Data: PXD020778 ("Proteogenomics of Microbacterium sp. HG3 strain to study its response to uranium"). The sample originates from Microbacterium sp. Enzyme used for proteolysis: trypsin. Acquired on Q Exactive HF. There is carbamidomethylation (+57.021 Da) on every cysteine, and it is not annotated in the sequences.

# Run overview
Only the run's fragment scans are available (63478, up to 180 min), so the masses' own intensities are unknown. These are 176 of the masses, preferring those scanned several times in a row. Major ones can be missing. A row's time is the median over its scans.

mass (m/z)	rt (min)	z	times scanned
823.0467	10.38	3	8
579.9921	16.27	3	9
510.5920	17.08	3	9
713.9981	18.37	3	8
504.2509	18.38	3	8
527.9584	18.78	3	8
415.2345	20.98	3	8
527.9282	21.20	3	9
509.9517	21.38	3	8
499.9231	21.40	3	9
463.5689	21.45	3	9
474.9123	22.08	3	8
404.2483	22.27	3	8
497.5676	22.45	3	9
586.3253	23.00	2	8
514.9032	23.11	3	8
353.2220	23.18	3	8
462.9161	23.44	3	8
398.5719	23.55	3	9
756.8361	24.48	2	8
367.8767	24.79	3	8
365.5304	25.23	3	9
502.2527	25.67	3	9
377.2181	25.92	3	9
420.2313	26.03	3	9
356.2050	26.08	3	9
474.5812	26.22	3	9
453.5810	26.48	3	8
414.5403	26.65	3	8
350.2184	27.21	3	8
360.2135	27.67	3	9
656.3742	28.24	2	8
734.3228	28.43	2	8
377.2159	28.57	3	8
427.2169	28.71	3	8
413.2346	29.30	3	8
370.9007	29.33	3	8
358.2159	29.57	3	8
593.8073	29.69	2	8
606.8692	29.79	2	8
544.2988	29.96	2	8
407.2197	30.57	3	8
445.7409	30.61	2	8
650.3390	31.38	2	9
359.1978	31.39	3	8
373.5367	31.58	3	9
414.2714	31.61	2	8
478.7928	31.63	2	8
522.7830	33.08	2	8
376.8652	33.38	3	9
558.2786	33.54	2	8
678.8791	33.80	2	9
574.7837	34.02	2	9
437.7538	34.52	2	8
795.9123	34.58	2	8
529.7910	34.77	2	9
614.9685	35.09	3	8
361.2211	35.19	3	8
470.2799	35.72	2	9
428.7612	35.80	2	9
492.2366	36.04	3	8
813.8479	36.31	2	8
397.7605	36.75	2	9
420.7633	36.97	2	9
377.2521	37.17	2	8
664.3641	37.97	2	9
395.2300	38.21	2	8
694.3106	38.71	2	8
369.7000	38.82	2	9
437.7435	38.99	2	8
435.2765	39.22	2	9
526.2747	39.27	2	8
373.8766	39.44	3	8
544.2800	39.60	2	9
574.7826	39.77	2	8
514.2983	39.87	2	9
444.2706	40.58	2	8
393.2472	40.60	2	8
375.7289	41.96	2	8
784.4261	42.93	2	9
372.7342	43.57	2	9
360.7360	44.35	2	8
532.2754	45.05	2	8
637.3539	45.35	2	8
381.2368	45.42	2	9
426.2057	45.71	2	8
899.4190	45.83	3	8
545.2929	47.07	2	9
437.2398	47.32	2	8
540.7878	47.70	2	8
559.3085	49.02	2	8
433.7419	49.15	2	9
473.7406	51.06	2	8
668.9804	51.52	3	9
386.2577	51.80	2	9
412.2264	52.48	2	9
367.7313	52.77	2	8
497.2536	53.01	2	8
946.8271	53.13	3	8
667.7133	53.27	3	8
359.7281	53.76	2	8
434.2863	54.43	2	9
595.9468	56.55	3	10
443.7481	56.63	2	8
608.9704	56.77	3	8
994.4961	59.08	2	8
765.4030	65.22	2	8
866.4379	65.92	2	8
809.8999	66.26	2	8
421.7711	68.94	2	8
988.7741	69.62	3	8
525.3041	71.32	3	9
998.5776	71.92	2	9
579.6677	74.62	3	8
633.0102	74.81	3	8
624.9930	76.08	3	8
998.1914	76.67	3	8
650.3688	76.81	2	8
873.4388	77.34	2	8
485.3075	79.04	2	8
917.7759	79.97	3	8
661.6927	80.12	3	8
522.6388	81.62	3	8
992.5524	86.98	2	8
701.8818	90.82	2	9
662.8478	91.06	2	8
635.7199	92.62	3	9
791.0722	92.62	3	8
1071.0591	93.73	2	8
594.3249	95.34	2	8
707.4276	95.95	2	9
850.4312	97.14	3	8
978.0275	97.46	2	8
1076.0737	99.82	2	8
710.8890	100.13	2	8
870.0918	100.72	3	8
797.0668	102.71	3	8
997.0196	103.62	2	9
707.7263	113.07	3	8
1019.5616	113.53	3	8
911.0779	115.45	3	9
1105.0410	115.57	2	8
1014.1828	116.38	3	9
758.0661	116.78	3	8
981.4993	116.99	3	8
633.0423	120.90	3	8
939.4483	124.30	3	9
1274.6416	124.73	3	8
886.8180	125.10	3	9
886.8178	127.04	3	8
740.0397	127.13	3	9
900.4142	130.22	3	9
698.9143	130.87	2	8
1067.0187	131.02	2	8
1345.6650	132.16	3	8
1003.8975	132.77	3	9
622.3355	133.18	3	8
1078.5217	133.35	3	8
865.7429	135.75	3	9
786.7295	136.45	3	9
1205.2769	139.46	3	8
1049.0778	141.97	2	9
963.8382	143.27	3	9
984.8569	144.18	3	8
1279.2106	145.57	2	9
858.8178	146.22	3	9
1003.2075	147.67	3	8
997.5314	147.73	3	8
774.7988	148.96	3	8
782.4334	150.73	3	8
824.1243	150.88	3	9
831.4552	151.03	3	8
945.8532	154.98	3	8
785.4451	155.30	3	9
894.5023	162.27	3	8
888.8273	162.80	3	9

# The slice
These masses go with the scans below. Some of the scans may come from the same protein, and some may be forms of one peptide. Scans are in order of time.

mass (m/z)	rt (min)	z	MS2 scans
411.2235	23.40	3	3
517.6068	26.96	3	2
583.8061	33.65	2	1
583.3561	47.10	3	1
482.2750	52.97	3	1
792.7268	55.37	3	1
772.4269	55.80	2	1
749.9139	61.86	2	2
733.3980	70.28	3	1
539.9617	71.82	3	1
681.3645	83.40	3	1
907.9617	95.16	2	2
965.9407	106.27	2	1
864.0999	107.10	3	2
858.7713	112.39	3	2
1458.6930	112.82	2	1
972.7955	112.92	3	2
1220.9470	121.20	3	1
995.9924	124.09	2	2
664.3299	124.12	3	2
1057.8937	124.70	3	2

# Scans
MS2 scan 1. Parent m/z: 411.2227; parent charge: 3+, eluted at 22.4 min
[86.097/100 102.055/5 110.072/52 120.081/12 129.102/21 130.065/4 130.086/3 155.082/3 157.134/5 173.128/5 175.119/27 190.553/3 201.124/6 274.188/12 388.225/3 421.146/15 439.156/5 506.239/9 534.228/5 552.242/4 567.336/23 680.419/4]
Call: EGHDIIGVHVR - almost certain
Ions assigned: 86.097 is Imm-L/I, 110.072 is Imm-H, 175.119 is y1, 567.336 is y5, 421.146 is b4-H2O, 274.188 is y2, 102.055 is a1, 534.228 is b5-H2O, 439.156 is b4, 680.419 is y6, 552.242 is b5

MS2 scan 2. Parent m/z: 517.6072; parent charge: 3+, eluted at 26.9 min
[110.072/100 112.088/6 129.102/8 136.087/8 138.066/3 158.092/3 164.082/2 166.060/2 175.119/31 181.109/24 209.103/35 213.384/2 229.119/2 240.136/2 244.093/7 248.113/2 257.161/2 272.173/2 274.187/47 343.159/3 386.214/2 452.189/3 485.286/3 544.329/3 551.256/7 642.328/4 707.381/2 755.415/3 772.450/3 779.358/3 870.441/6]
Call: HAGGEVLDIDNVRR - almost certain
Ions assigned: 110.072 is Imm-H, 209.103 is b2, 175.119 is y1, 181.109 is a2, 551.256 is b6, 244.093 is int. GGE, 112.088 is Imm-R-NH3, 870.441 is y7-NH3, 642.328 is y5-NH3, 452.189 is b5, 343.159 is int. IDN, 158.092 is y1-NH3, 779.358 is b8, 755.415 is y6-NH3, 772.450 is y6, 544.329 is y4, 229.119 is int. EV, 248.113 is b3-H2O, 707.381 is y13++

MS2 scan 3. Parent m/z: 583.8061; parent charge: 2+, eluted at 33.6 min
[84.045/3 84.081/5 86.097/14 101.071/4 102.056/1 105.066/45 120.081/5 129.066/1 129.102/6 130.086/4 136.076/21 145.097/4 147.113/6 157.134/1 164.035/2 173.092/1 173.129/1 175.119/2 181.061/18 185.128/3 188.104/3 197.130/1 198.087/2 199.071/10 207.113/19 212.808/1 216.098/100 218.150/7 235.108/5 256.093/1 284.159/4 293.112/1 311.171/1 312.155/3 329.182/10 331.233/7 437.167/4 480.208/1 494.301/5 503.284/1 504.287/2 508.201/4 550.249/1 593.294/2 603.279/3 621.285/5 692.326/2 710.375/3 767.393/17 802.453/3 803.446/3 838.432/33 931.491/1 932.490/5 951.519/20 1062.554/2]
Call: SQIAGSEYLAK - almost certain
Ions assigned: 216.098 is b2, 838.432 is y8, 136.076 is Imm-Y, 951.519 is y9, 767.393 is y7, 86.097 is Imm-L/I, 199.071 is b2-NH3, 329.182 is b3, 218.150 is y2, 331.233 is y3, 129.102 is y1-H2O, 147.113 is y1, 494.301 is y4, 84.081 is Imm-K-NH3, 101.071 is Imm-Q, 130.086 is y1-NH3, 437.167 is int. GSEY, 188.104 is a2, 84.045 is Imm-E-H2O, 185.128 is int. IA, 312.155 is b3-NH3, 710.375 is y6, 1062.554 is y10-NH3, 198.087 is b2-H2O, 157.134 is int. IA-CO, 102.056 is Imm-E, 129.066 is int. AG, 293.112 is int. EY, 311.171 is b3-H2O

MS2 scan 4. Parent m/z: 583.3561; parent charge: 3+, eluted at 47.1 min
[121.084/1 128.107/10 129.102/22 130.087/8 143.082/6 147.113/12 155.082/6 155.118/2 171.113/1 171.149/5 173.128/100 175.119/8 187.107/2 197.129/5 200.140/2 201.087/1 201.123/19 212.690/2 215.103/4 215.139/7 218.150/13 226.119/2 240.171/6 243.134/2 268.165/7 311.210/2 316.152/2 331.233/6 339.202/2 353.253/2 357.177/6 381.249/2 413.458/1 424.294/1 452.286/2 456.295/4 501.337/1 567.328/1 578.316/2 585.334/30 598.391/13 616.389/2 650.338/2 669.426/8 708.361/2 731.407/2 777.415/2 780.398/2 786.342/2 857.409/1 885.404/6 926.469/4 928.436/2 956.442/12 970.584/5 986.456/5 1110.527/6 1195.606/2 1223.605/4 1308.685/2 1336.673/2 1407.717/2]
Call: no reliable match

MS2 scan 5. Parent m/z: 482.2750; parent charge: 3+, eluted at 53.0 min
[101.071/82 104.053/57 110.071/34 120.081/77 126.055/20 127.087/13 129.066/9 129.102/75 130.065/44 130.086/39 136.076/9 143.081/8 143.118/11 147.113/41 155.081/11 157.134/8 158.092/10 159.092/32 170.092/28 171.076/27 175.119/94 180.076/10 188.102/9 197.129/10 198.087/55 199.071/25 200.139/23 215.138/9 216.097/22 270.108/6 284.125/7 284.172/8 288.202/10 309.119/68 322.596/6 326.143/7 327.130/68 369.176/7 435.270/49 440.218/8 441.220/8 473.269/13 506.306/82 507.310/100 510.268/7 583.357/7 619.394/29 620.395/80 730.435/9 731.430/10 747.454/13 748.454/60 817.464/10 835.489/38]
Call: unknown

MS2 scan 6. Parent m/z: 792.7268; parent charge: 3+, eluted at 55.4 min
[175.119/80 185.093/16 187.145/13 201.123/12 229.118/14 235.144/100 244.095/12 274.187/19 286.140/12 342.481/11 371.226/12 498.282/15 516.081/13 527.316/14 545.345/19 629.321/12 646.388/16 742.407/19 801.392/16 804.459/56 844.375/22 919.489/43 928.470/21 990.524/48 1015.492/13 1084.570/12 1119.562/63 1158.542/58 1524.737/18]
Call: GVEDRASEVGSAVEADGTTASIVR - highly likely
Ions assigned: 175.119 is y1, 1119.562 is y11, 1158.542 is b12, 804.459 is y8, 990.524 is y10, 919.489 is y9, 844.375 is b8, 274.187 is y2, 545.345 is y5, 646.388 is y6, 229.118 is int. VE, 201.123 is int. SI, 286.140 is b3, 244.095 is int. ADG

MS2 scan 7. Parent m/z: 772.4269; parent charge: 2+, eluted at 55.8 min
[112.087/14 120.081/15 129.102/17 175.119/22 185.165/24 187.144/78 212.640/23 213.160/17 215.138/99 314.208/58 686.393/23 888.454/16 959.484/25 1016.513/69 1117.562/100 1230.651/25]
Call: TIVLTGASDGIGAAAAR - about even; alternatively TIVITGASDGIGAAAAR - about even
The I/L forms fit the peaks equally well.
Protein: SDR family NAD(P)-dependent oxidoreductase (F6W70_15950, A0AAD3ZXH9, Microbacterium maritypicum)
Ions assigned for the first candidate: 1117.562 is y13, 215.138 is b2, 187.144 is a2, 1016.513 is y12, 314.208 is b3, 959.484 is y11, 1230.651 is y14, 185.165 is int. IV-CO, 686.393 is y8, 175.119 is y1, 213.160 is int. IV, 888.454 is y10, 112.087 is Imm-R-NH3

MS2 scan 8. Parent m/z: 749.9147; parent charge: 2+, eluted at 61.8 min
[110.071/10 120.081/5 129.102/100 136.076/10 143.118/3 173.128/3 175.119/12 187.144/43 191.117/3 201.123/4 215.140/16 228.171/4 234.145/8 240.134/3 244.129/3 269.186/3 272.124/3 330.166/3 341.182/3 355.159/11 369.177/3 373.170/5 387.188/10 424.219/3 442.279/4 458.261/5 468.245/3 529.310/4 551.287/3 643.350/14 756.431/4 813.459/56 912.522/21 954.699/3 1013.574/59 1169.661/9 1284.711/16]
Call: TLDGVTVGLNSPVAR - almost certain
Ions assigned: 1013.574 is y10, 813.459 is y8, 187.144 is a2, 912.522 is y9, 215.140 is b2, 643.350 is y6, 175.119 is y1, 387.188 is b4, 1169.661 is y12, 373.170 is int. DGVT, 201.123 is int. VT, 529.310 is y5, 756.431 is y7, 442.279 is y4, 330.166 is b3, 369.177 is b4-H2O, 468.245 is b5-H2O, 272.124 is int. DGV, 173.128 is int. VT-CO

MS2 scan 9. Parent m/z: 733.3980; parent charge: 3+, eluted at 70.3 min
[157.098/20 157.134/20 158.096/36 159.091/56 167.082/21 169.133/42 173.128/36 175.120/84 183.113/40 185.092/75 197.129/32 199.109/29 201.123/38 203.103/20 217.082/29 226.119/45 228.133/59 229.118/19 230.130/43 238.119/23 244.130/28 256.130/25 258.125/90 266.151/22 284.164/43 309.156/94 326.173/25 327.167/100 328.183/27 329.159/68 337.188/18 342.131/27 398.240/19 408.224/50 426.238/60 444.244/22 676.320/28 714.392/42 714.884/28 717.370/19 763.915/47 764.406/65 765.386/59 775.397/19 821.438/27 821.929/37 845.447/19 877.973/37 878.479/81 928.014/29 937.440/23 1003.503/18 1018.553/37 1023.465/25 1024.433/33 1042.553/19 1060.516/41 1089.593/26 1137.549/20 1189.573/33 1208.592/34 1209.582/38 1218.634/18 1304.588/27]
Call: AATTVLDVPVEAGESLGTGVRR - highly likely
Protein: Arginase family protein (PWF71_10330, A0AAJ5SH97, Microbacterium maritypicum)
Ions assigned: 327.167 is b4-H2O, 175.120 is y1, 426.238 is b5-H2O, 763.915 is y15++, 226.119 is b3-H2O, 714.392 is y14++, 877.973 is y17++, 244.130 is b3, 821.438 is y16++, 326.173 is int. PVE, 444.244 is b5

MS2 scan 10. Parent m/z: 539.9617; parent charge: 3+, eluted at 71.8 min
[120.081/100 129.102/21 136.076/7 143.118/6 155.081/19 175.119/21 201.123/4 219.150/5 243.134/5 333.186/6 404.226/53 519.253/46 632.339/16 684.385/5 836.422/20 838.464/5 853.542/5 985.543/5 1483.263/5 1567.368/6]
Call: AEKIEIPGFLDAGTR via the M+1 peak - highly likely
Protein: ABC transporter ATP-binding protein (F6W70_04560, A0AAD3ZZP2, Microbacterium maritypicum)
Ions assigned: 120.081 is Imm-F, 404.226 is y4, 519.253 is y5, 175.119 is y1, 836.422 is y8, 155.081 is int. PG, 632.339 is y6, 333.186 is y3, 684.385 is b6, 985.543 is b9, 838.464 is b8, 243.134 is int. IE

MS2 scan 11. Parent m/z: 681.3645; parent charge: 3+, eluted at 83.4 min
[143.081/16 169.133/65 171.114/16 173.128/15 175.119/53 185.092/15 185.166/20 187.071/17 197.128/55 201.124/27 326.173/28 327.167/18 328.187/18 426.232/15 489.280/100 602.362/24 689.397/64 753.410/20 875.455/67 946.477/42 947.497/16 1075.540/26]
Call: AATTVLDVPVEAGESLGTGVR - highly likely
Protein: Arginase family protein (PWF71_10330, A0AAJ5SH97, Microbacterium maritypicum)
Ions assigned: 489.280 is y5, 875.455 is y9, 169.133 is int. VP-CO, 689.397 is y7, 197.128 is int. VP, 175.119 is y1, 326.173 is int. PVE, 201.124 is int. TV, 1075.540 is y11, 602.362 is y6, 753.410 is b8-H2O, 328.187 is int. VLD, 327.167 is b4-H2O, 187.071 is int. GE, 143.081 is b2, 171.114 is int. LG, 173.128 is int. TV-CO, 426.232 is b5-H2O

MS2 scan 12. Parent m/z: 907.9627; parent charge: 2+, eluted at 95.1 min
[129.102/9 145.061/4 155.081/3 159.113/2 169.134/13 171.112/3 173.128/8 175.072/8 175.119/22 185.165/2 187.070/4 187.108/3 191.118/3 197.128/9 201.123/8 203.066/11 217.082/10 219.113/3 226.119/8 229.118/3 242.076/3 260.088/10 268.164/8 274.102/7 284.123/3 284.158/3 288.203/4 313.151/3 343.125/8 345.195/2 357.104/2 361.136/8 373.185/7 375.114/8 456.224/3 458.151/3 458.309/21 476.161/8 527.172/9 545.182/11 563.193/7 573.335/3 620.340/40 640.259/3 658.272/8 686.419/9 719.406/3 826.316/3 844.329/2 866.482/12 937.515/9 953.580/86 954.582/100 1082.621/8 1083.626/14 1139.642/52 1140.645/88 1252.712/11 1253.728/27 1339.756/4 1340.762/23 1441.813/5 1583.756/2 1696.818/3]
Call: DSGDTSLGEPAVLDAVIR - almost certain
Ions assigned: 954.582 is y9 iso1, 953.580 is y9, 1139.642 is y11, 175.119 is y1, 458.309 is y4, 545.182 is b6-H2O, 203.066 is b2, 260.088 is b3, 686.419 is y6, 476.161 is b5, 375.114 is b4, 175.072 is a2, 361.136 is int. SGDT, 1082.621 is y10, 658.272 is b7-H2O, 268.164 is int. PAV, 274.102 is int. GDT, 563.193 is b6, 288.203 is y2, 1339.756 is y13, 458.151 is b5-H2O, 242.076 is b3-H2O, 284.123 is int. GEP, 573.335 is y5, 357.104 is b4-H2O, 844.329 is b9-H2O

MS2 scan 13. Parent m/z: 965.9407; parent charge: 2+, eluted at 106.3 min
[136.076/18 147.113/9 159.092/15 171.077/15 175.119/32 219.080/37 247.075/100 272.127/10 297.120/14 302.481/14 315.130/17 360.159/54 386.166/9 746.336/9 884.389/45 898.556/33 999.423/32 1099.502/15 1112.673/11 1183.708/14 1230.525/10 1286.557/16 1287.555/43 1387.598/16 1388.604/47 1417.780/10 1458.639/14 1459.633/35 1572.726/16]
Call: DMILATGMVDGMESSFAR - highly likely
Ions assigned: 247.075 is b2, 360.159 is b3, 884.389 is y8, 219.080 is a2, 175.119 is y1, 999.423 is y9, 1387.598 is y13, 1286.557 is y12, 1458.639 is y14, 272.127 is int. VDG

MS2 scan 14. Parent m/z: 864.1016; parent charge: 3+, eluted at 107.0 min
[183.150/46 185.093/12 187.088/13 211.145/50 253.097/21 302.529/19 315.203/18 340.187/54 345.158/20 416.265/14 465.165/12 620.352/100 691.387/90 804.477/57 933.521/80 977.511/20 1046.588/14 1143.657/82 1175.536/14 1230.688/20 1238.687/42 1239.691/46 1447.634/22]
Call: SAWM[+15.9949]NTPDRVWSPLELAGFGLAR - highly likely
Ions assigned: 620.352 is y6, 691.387 is y7, 1143.657 is y11, 933.521 is y9, 804.477 is y8, 340.187 is int. PLE, 211.145 is int. PL, 183.150 is int. PL-CO, 1447.634 is b12, 345.158 is b3, 1230.688 is y12, 416.265 is y4, 185.093 is int. SP

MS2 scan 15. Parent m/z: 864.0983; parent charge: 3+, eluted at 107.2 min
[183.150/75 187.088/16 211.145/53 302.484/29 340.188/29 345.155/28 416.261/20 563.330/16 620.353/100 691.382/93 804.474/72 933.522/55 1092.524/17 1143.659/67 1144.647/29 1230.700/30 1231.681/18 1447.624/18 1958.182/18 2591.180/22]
The same precursor as scan 14 and at about the same time. Recurring here: that scan's b12, y4, y6, y7, y8, y9, y11 and y12.
Call: SAWM[+15.9949]NTPDRVWSPLELAGFGLAR - highly likely
Ions assigned: 620.353 is y6, 691.382 is y7, 183.150 is int. PL-CO, 804.474 is y8, 1143.659 is y11, 933.522 is y9, 211.145 is int. PL, 1230.700 is y12, 340.188 is int. PLE, 345.155 is b3, 416.261 is y4, 1447.624 is b12, 563.330 is y5

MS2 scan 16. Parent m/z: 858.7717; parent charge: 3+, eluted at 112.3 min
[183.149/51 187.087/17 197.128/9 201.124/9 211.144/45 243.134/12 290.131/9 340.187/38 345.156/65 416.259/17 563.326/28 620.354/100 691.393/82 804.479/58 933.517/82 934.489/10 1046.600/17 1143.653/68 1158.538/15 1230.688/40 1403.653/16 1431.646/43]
Compared with scan 15, the neutral mass is about 15.98 Da lighter. The peaks in common include that scan's y4, y5, y6, y7, y8, y9, y11 and y12. Shifted by that mass: scan 15's b12 to 1431.646.
Call: SAWMNTPDRVWSPLELAGFGLAR - almost certain
Ions assigned: 620.354 is y6, 933.517 is y9, 691.393 is y7, 1143.653 is y11, 345.156 is b3, 804.479 is y8, 183.149 is int. PL-CO, 211.144 is int. PL, 1431.646 is b12, 1230.688 is y12, 340.187 is int. PLE, 563.326 is y5, 1046.600 is y10, 416.259 is y4, 1403.653 is a12, 1158.538 is b10, 243.134 is int. LE

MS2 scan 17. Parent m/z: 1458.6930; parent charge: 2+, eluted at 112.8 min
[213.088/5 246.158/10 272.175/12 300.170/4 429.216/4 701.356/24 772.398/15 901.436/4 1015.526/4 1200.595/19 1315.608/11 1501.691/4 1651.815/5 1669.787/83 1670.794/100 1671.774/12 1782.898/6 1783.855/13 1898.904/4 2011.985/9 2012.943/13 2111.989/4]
Call: WIETEFVNDIPAWDGELEAPAASEAR - highly likely
Ions assigned: 1670.794 is y16 iso1, 1669.787 is y16, 701.356 is y7, 1200.595 is y12, 772.398 is y8, 272.175 is a2, 1315.608 is y13, 246.158 is y2, 1782.898 is y17, 1501.691 is y14, 429.216 is b3, 901.436 is y9, 300.170 is b2

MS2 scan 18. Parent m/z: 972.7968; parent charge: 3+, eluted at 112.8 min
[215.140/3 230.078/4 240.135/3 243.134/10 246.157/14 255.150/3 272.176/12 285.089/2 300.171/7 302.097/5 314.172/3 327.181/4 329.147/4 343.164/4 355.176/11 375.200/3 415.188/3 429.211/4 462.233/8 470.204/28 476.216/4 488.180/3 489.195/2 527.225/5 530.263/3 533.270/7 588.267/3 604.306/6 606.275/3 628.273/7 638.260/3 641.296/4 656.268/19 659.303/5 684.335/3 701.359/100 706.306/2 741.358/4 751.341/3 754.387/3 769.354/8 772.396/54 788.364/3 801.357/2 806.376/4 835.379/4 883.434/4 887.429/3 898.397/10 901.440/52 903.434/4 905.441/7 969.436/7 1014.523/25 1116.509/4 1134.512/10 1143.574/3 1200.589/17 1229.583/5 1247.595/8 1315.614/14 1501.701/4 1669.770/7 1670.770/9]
Same neutral mass as scan 17, in a different charge state and at about the same time. Shared peaks include that scan's y2, y7, y8, y9, y12, y13, y14 and y16.
Call: WIETEFVNDIPAWDGELEAPAASEAR - almost certain
Ions assigned: 701.359 is y7, 772.396 is y8, 901.440 is y9, 470.204 is int. PAWD, 1014.523 is y10, 656.268 is int. PAWDGE, 1200.589 is y12, 246.157 is y2, 1315.614 is y13, 272.176 is a2, 355.176 is int. PAW, 1134.512 is b9, 243.134 is int. IE, 1670.770 is y16 iso1, 462.233 is y4, 1247.595 is b10, 1669.770 is y16, 533.270 is y5, 300.171 is b2, 905.441 is b7, 604.306 is y6, 527.225 is int. PAWDG, 302.097 is int. DGE, 659.303 is b5, 1229.583 is b10-H2O, 883.434 is y9-H2O, 429.211 is b3, 1501.701 is y14, 329.147 is int. VND, 806.376 is b6, 343.164 is int. NDI, 641.296 is b5-H2O, 1116.509 is b9-H2O, 230.078 is int. ND, 476.216 is int. FVND, 887.429 is b7-H2O, 488.180 is int. WDGE, 215.140 is int. IE-CO, 314.172 is int. LEA, 240.135 is int. APA, 684.335 is y7-NH3, 375.200 is y3, 1143.574 is y11, 754.387 is y8-H2O, 788.364 is b6-H2O, 530.263 is b4

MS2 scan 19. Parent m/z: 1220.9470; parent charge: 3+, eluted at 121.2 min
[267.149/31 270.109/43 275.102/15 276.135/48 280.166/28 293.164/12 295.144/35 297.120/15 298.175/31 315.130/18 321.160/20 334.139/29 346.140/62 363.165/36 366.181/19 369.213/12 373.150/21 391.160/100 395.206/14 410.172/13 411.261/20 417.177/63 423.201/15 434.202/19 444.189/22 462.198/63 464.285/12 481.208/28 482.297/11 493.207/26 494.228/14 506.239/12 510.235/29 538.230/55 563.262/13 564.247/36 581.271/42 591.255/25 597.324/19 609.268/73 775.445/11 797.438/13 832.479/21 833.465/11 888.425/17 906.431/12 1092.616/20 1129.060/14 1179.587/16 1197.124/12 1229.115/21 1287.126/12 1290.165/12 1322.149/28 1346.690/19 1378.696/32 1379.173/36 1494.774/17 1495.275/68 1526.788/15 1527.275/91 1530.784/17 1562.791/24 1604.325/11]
Call: DGAFFAPTVLADVTPEM[+15.9949]NVYREELFGPAAVVYR - about even
Ions assigned: 391.160 is b4, 609.268 is b6, 538.230 is b5, 276.135 is int. GAF, 581.271 is a6, 363.165 is a4, 298.175 is int. PTV, 510.235 is a5, 280.166 is int. PTV-H2O, 591.255 is b6-H2O, 832.479 is y8, 373.150 is b4-H2O, 411.261 is int. PTVL, 1092.616 is y10, 321.160 is y2-NH3, 597.324 is int. PTVLAD, 366.181 is int. AFF, 888.425 is b9-H2O, 1494.774 is y27-CH4SO++, 423.201 is int. GAFF, 1526.788 is y27++, 906.431 is b9, 369.213 is int. APTV, 775.445 is y7, 482.297 is int. PTVLA

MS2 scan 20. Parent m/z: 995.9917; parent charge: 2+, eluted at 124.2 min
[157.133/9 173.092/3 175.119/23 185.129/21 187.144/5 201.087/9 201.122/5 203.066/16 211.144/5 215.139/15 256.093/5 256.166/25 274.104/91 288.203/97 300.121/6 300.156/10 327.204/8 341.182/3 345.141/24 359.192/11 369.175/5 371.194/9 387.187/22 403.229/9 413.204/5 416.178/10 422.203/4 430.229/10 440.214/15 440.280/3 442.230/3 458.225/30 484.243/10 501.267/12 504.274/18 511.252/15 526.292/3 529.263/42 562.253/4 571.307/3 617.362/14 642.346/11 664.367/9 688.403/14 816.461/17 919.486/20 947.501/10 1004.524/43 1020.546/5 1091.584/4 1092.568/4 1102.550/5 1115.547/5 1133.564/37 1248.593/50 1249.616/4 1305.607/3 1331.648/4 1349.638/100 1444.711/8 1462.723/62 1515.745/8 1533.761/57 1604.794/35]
Call: SDALAALTDEGMQALTDLR - almost certain
Ions assigned: 1349.638 is y12, 288.203 is y2, 274.104 is b3, 1462.723 is y13, 1533.761 is y14, 1248.593 is y11, 1004.524 is y9, 529.263 is b6, 1133.564 is y10, 1604.794 is y15, 458.225 is b5, 256.166 is int. ALA, 175.119 is y1, 387.187 is b4, 185.129 is int. AL, 504.274 is y4, 816.461 is y7, 203.066 is b2, 511.252 is b6-H2O, 440.214 is b5-H2O, 215.139 is int. LT, 688.403 is y6, 617.362 is y5, 501.267 is a6, 642.346 is b7, 359.192 is a4, 300.156 is int. DAL, 430.229 is a5, 947.501 is y8, 371.194 is int. DALA, 403.229 is y3, 157.133 is int. AL-CO, 327.204 is int. ALAA, 1515.745 is y14-H2O, 1444.711 is y13-H2O, 187.144 is int. LT-CO, 256.093 is b3-H2O, 369.175 is b4-H2O, 1115.547 is y10-H2O

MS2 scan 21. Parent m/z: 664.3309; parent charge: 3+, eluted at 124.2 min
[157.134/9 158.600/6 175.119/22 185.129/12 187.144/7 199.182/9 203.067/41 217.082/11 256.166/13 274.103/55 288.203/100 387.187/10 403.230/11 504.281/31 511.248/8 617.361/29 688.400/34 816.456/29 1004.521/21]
The same neutral mass as scan 20, in a different charge state and at about the same time. Recurring here: scan 20's y1, y2, y3, y4, y5, y6, y7 and y9.
Call: SDALAALTDEGMQALTDLR - almost certain
Ions assigned: 288.203 is y2, 274.103 is b3, 203.067 is b2, 688.400 is y6, 504.281 is y4, 816.456 is y7, 617.361 is y5, 175.119 is y1, 1004.521 is y9, 256.166 is int. ALA, 185.129 is int. AL, 217.082 is int. TD, 403.230 is y3, 387.187 is b4, 157.134 is int. AL-CO, 511.248 is b6-H2O

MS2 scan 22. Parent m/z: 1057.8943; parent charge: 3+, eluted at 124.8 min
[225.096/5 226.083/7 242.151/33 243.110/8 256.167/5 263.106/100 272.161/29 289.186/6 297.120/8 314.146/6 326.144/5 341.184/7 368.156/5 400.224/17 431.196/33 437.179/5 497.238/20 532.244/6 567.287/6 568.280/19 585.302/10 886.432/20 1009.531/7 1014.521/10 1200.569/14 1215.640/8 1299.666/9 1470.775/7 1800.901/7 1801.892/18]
Call: SALQNAASIAALFLTTEAVVADKPEKTPAPM[+15.9949] - highly likely
Ions assigned: 263.106 is y2, 242.151 is int. LQ, 431.196 is y4, 272.161 is b3, 497.238 is b5-NH3, 886.432 is y8, 568.280 is b6-NH3, 400.224 is b4, 585.302 is b6, 1014.521 is y9, 1299.666 is y12, 243.110 is int. QN, 341.184 is int. DKP, 1800.901 is y17, 532.244 is y5, 567.287 is b6-H2O, 314.146 is int. QNA, 256.167 is int. IAA

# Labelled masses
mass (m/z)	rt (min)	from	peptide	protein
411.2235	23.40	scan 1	EGHDIIGVHVR	-
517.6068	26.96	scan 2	HAGGEVLDIDNVRR	-
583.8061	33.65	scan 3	SQIAGSEYLAK	-
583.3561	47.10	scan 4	unknown	-
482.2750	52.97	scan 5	unknown	-
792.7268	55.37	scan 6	GVEDRASEVGSAVEADGTTASIVR	-
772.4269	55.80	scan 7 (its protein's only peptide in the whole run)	TIVLTGASDGIGAAAAR (I or L uncertain)	SDR family NAD(P)-dependent oxidoreductase (A0AAD3ZXH9) (rests on one peptide)
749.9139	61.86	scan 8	TLDGVTVGLNSPVAR	-
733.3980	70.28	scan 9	AATTVLDVPVEAGESLGTGVRR	Arginase family protein (A0AAJ5SH97)
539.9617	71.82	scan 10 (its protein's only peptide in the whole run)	AEKIEIPGFLDAGTR via the M+1 peak	ABC transporter ATP-binding protein (A0AAD3ZZP2) (rests on one peptide)
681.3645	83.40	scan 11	AATTVLDVPVEAGESLGTGVR	Arginase family protein (A0AAJ5SH97)
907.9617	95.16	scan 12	DSGDTSLGEPAVLDAVIR	-
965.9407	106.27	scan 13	DMILATGMVDGMESSFAR	-
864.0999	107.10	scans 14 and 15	SAWM[+15.9949]NTPDRVWSPLELAGFGLAR	-
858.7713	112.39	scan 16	SAWMNTPDRVWSPLELAGFGLAR	-
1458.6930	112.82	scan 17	WIETEFVNDIPAWDGELEAPAASEAR	-
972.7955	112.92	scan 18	WIETEFVNDIPAWDGELEAPAASEAR	-
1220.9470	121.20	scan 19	DGAFFAPTVLADVTPEM[+15.9949]NVYREELFGPAAVVYR (uncertain)	-
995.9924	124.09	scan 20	SDALAALTDEGMQALTDLR	-
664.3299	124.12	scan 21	SDALAALTDEGMQALTDLR	-
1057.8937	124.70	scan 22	SALQNAASIAALFLTTEAVVADKPEKTPAPM[+15.9949]	-

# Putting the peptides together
- Scans 9 and 11: 2 peptides of Arginase family protein (PWF71_10330, A0AAJ5SH97, Microbacterium maritypicum). These scans cover residues 35-56 of its 267 residues.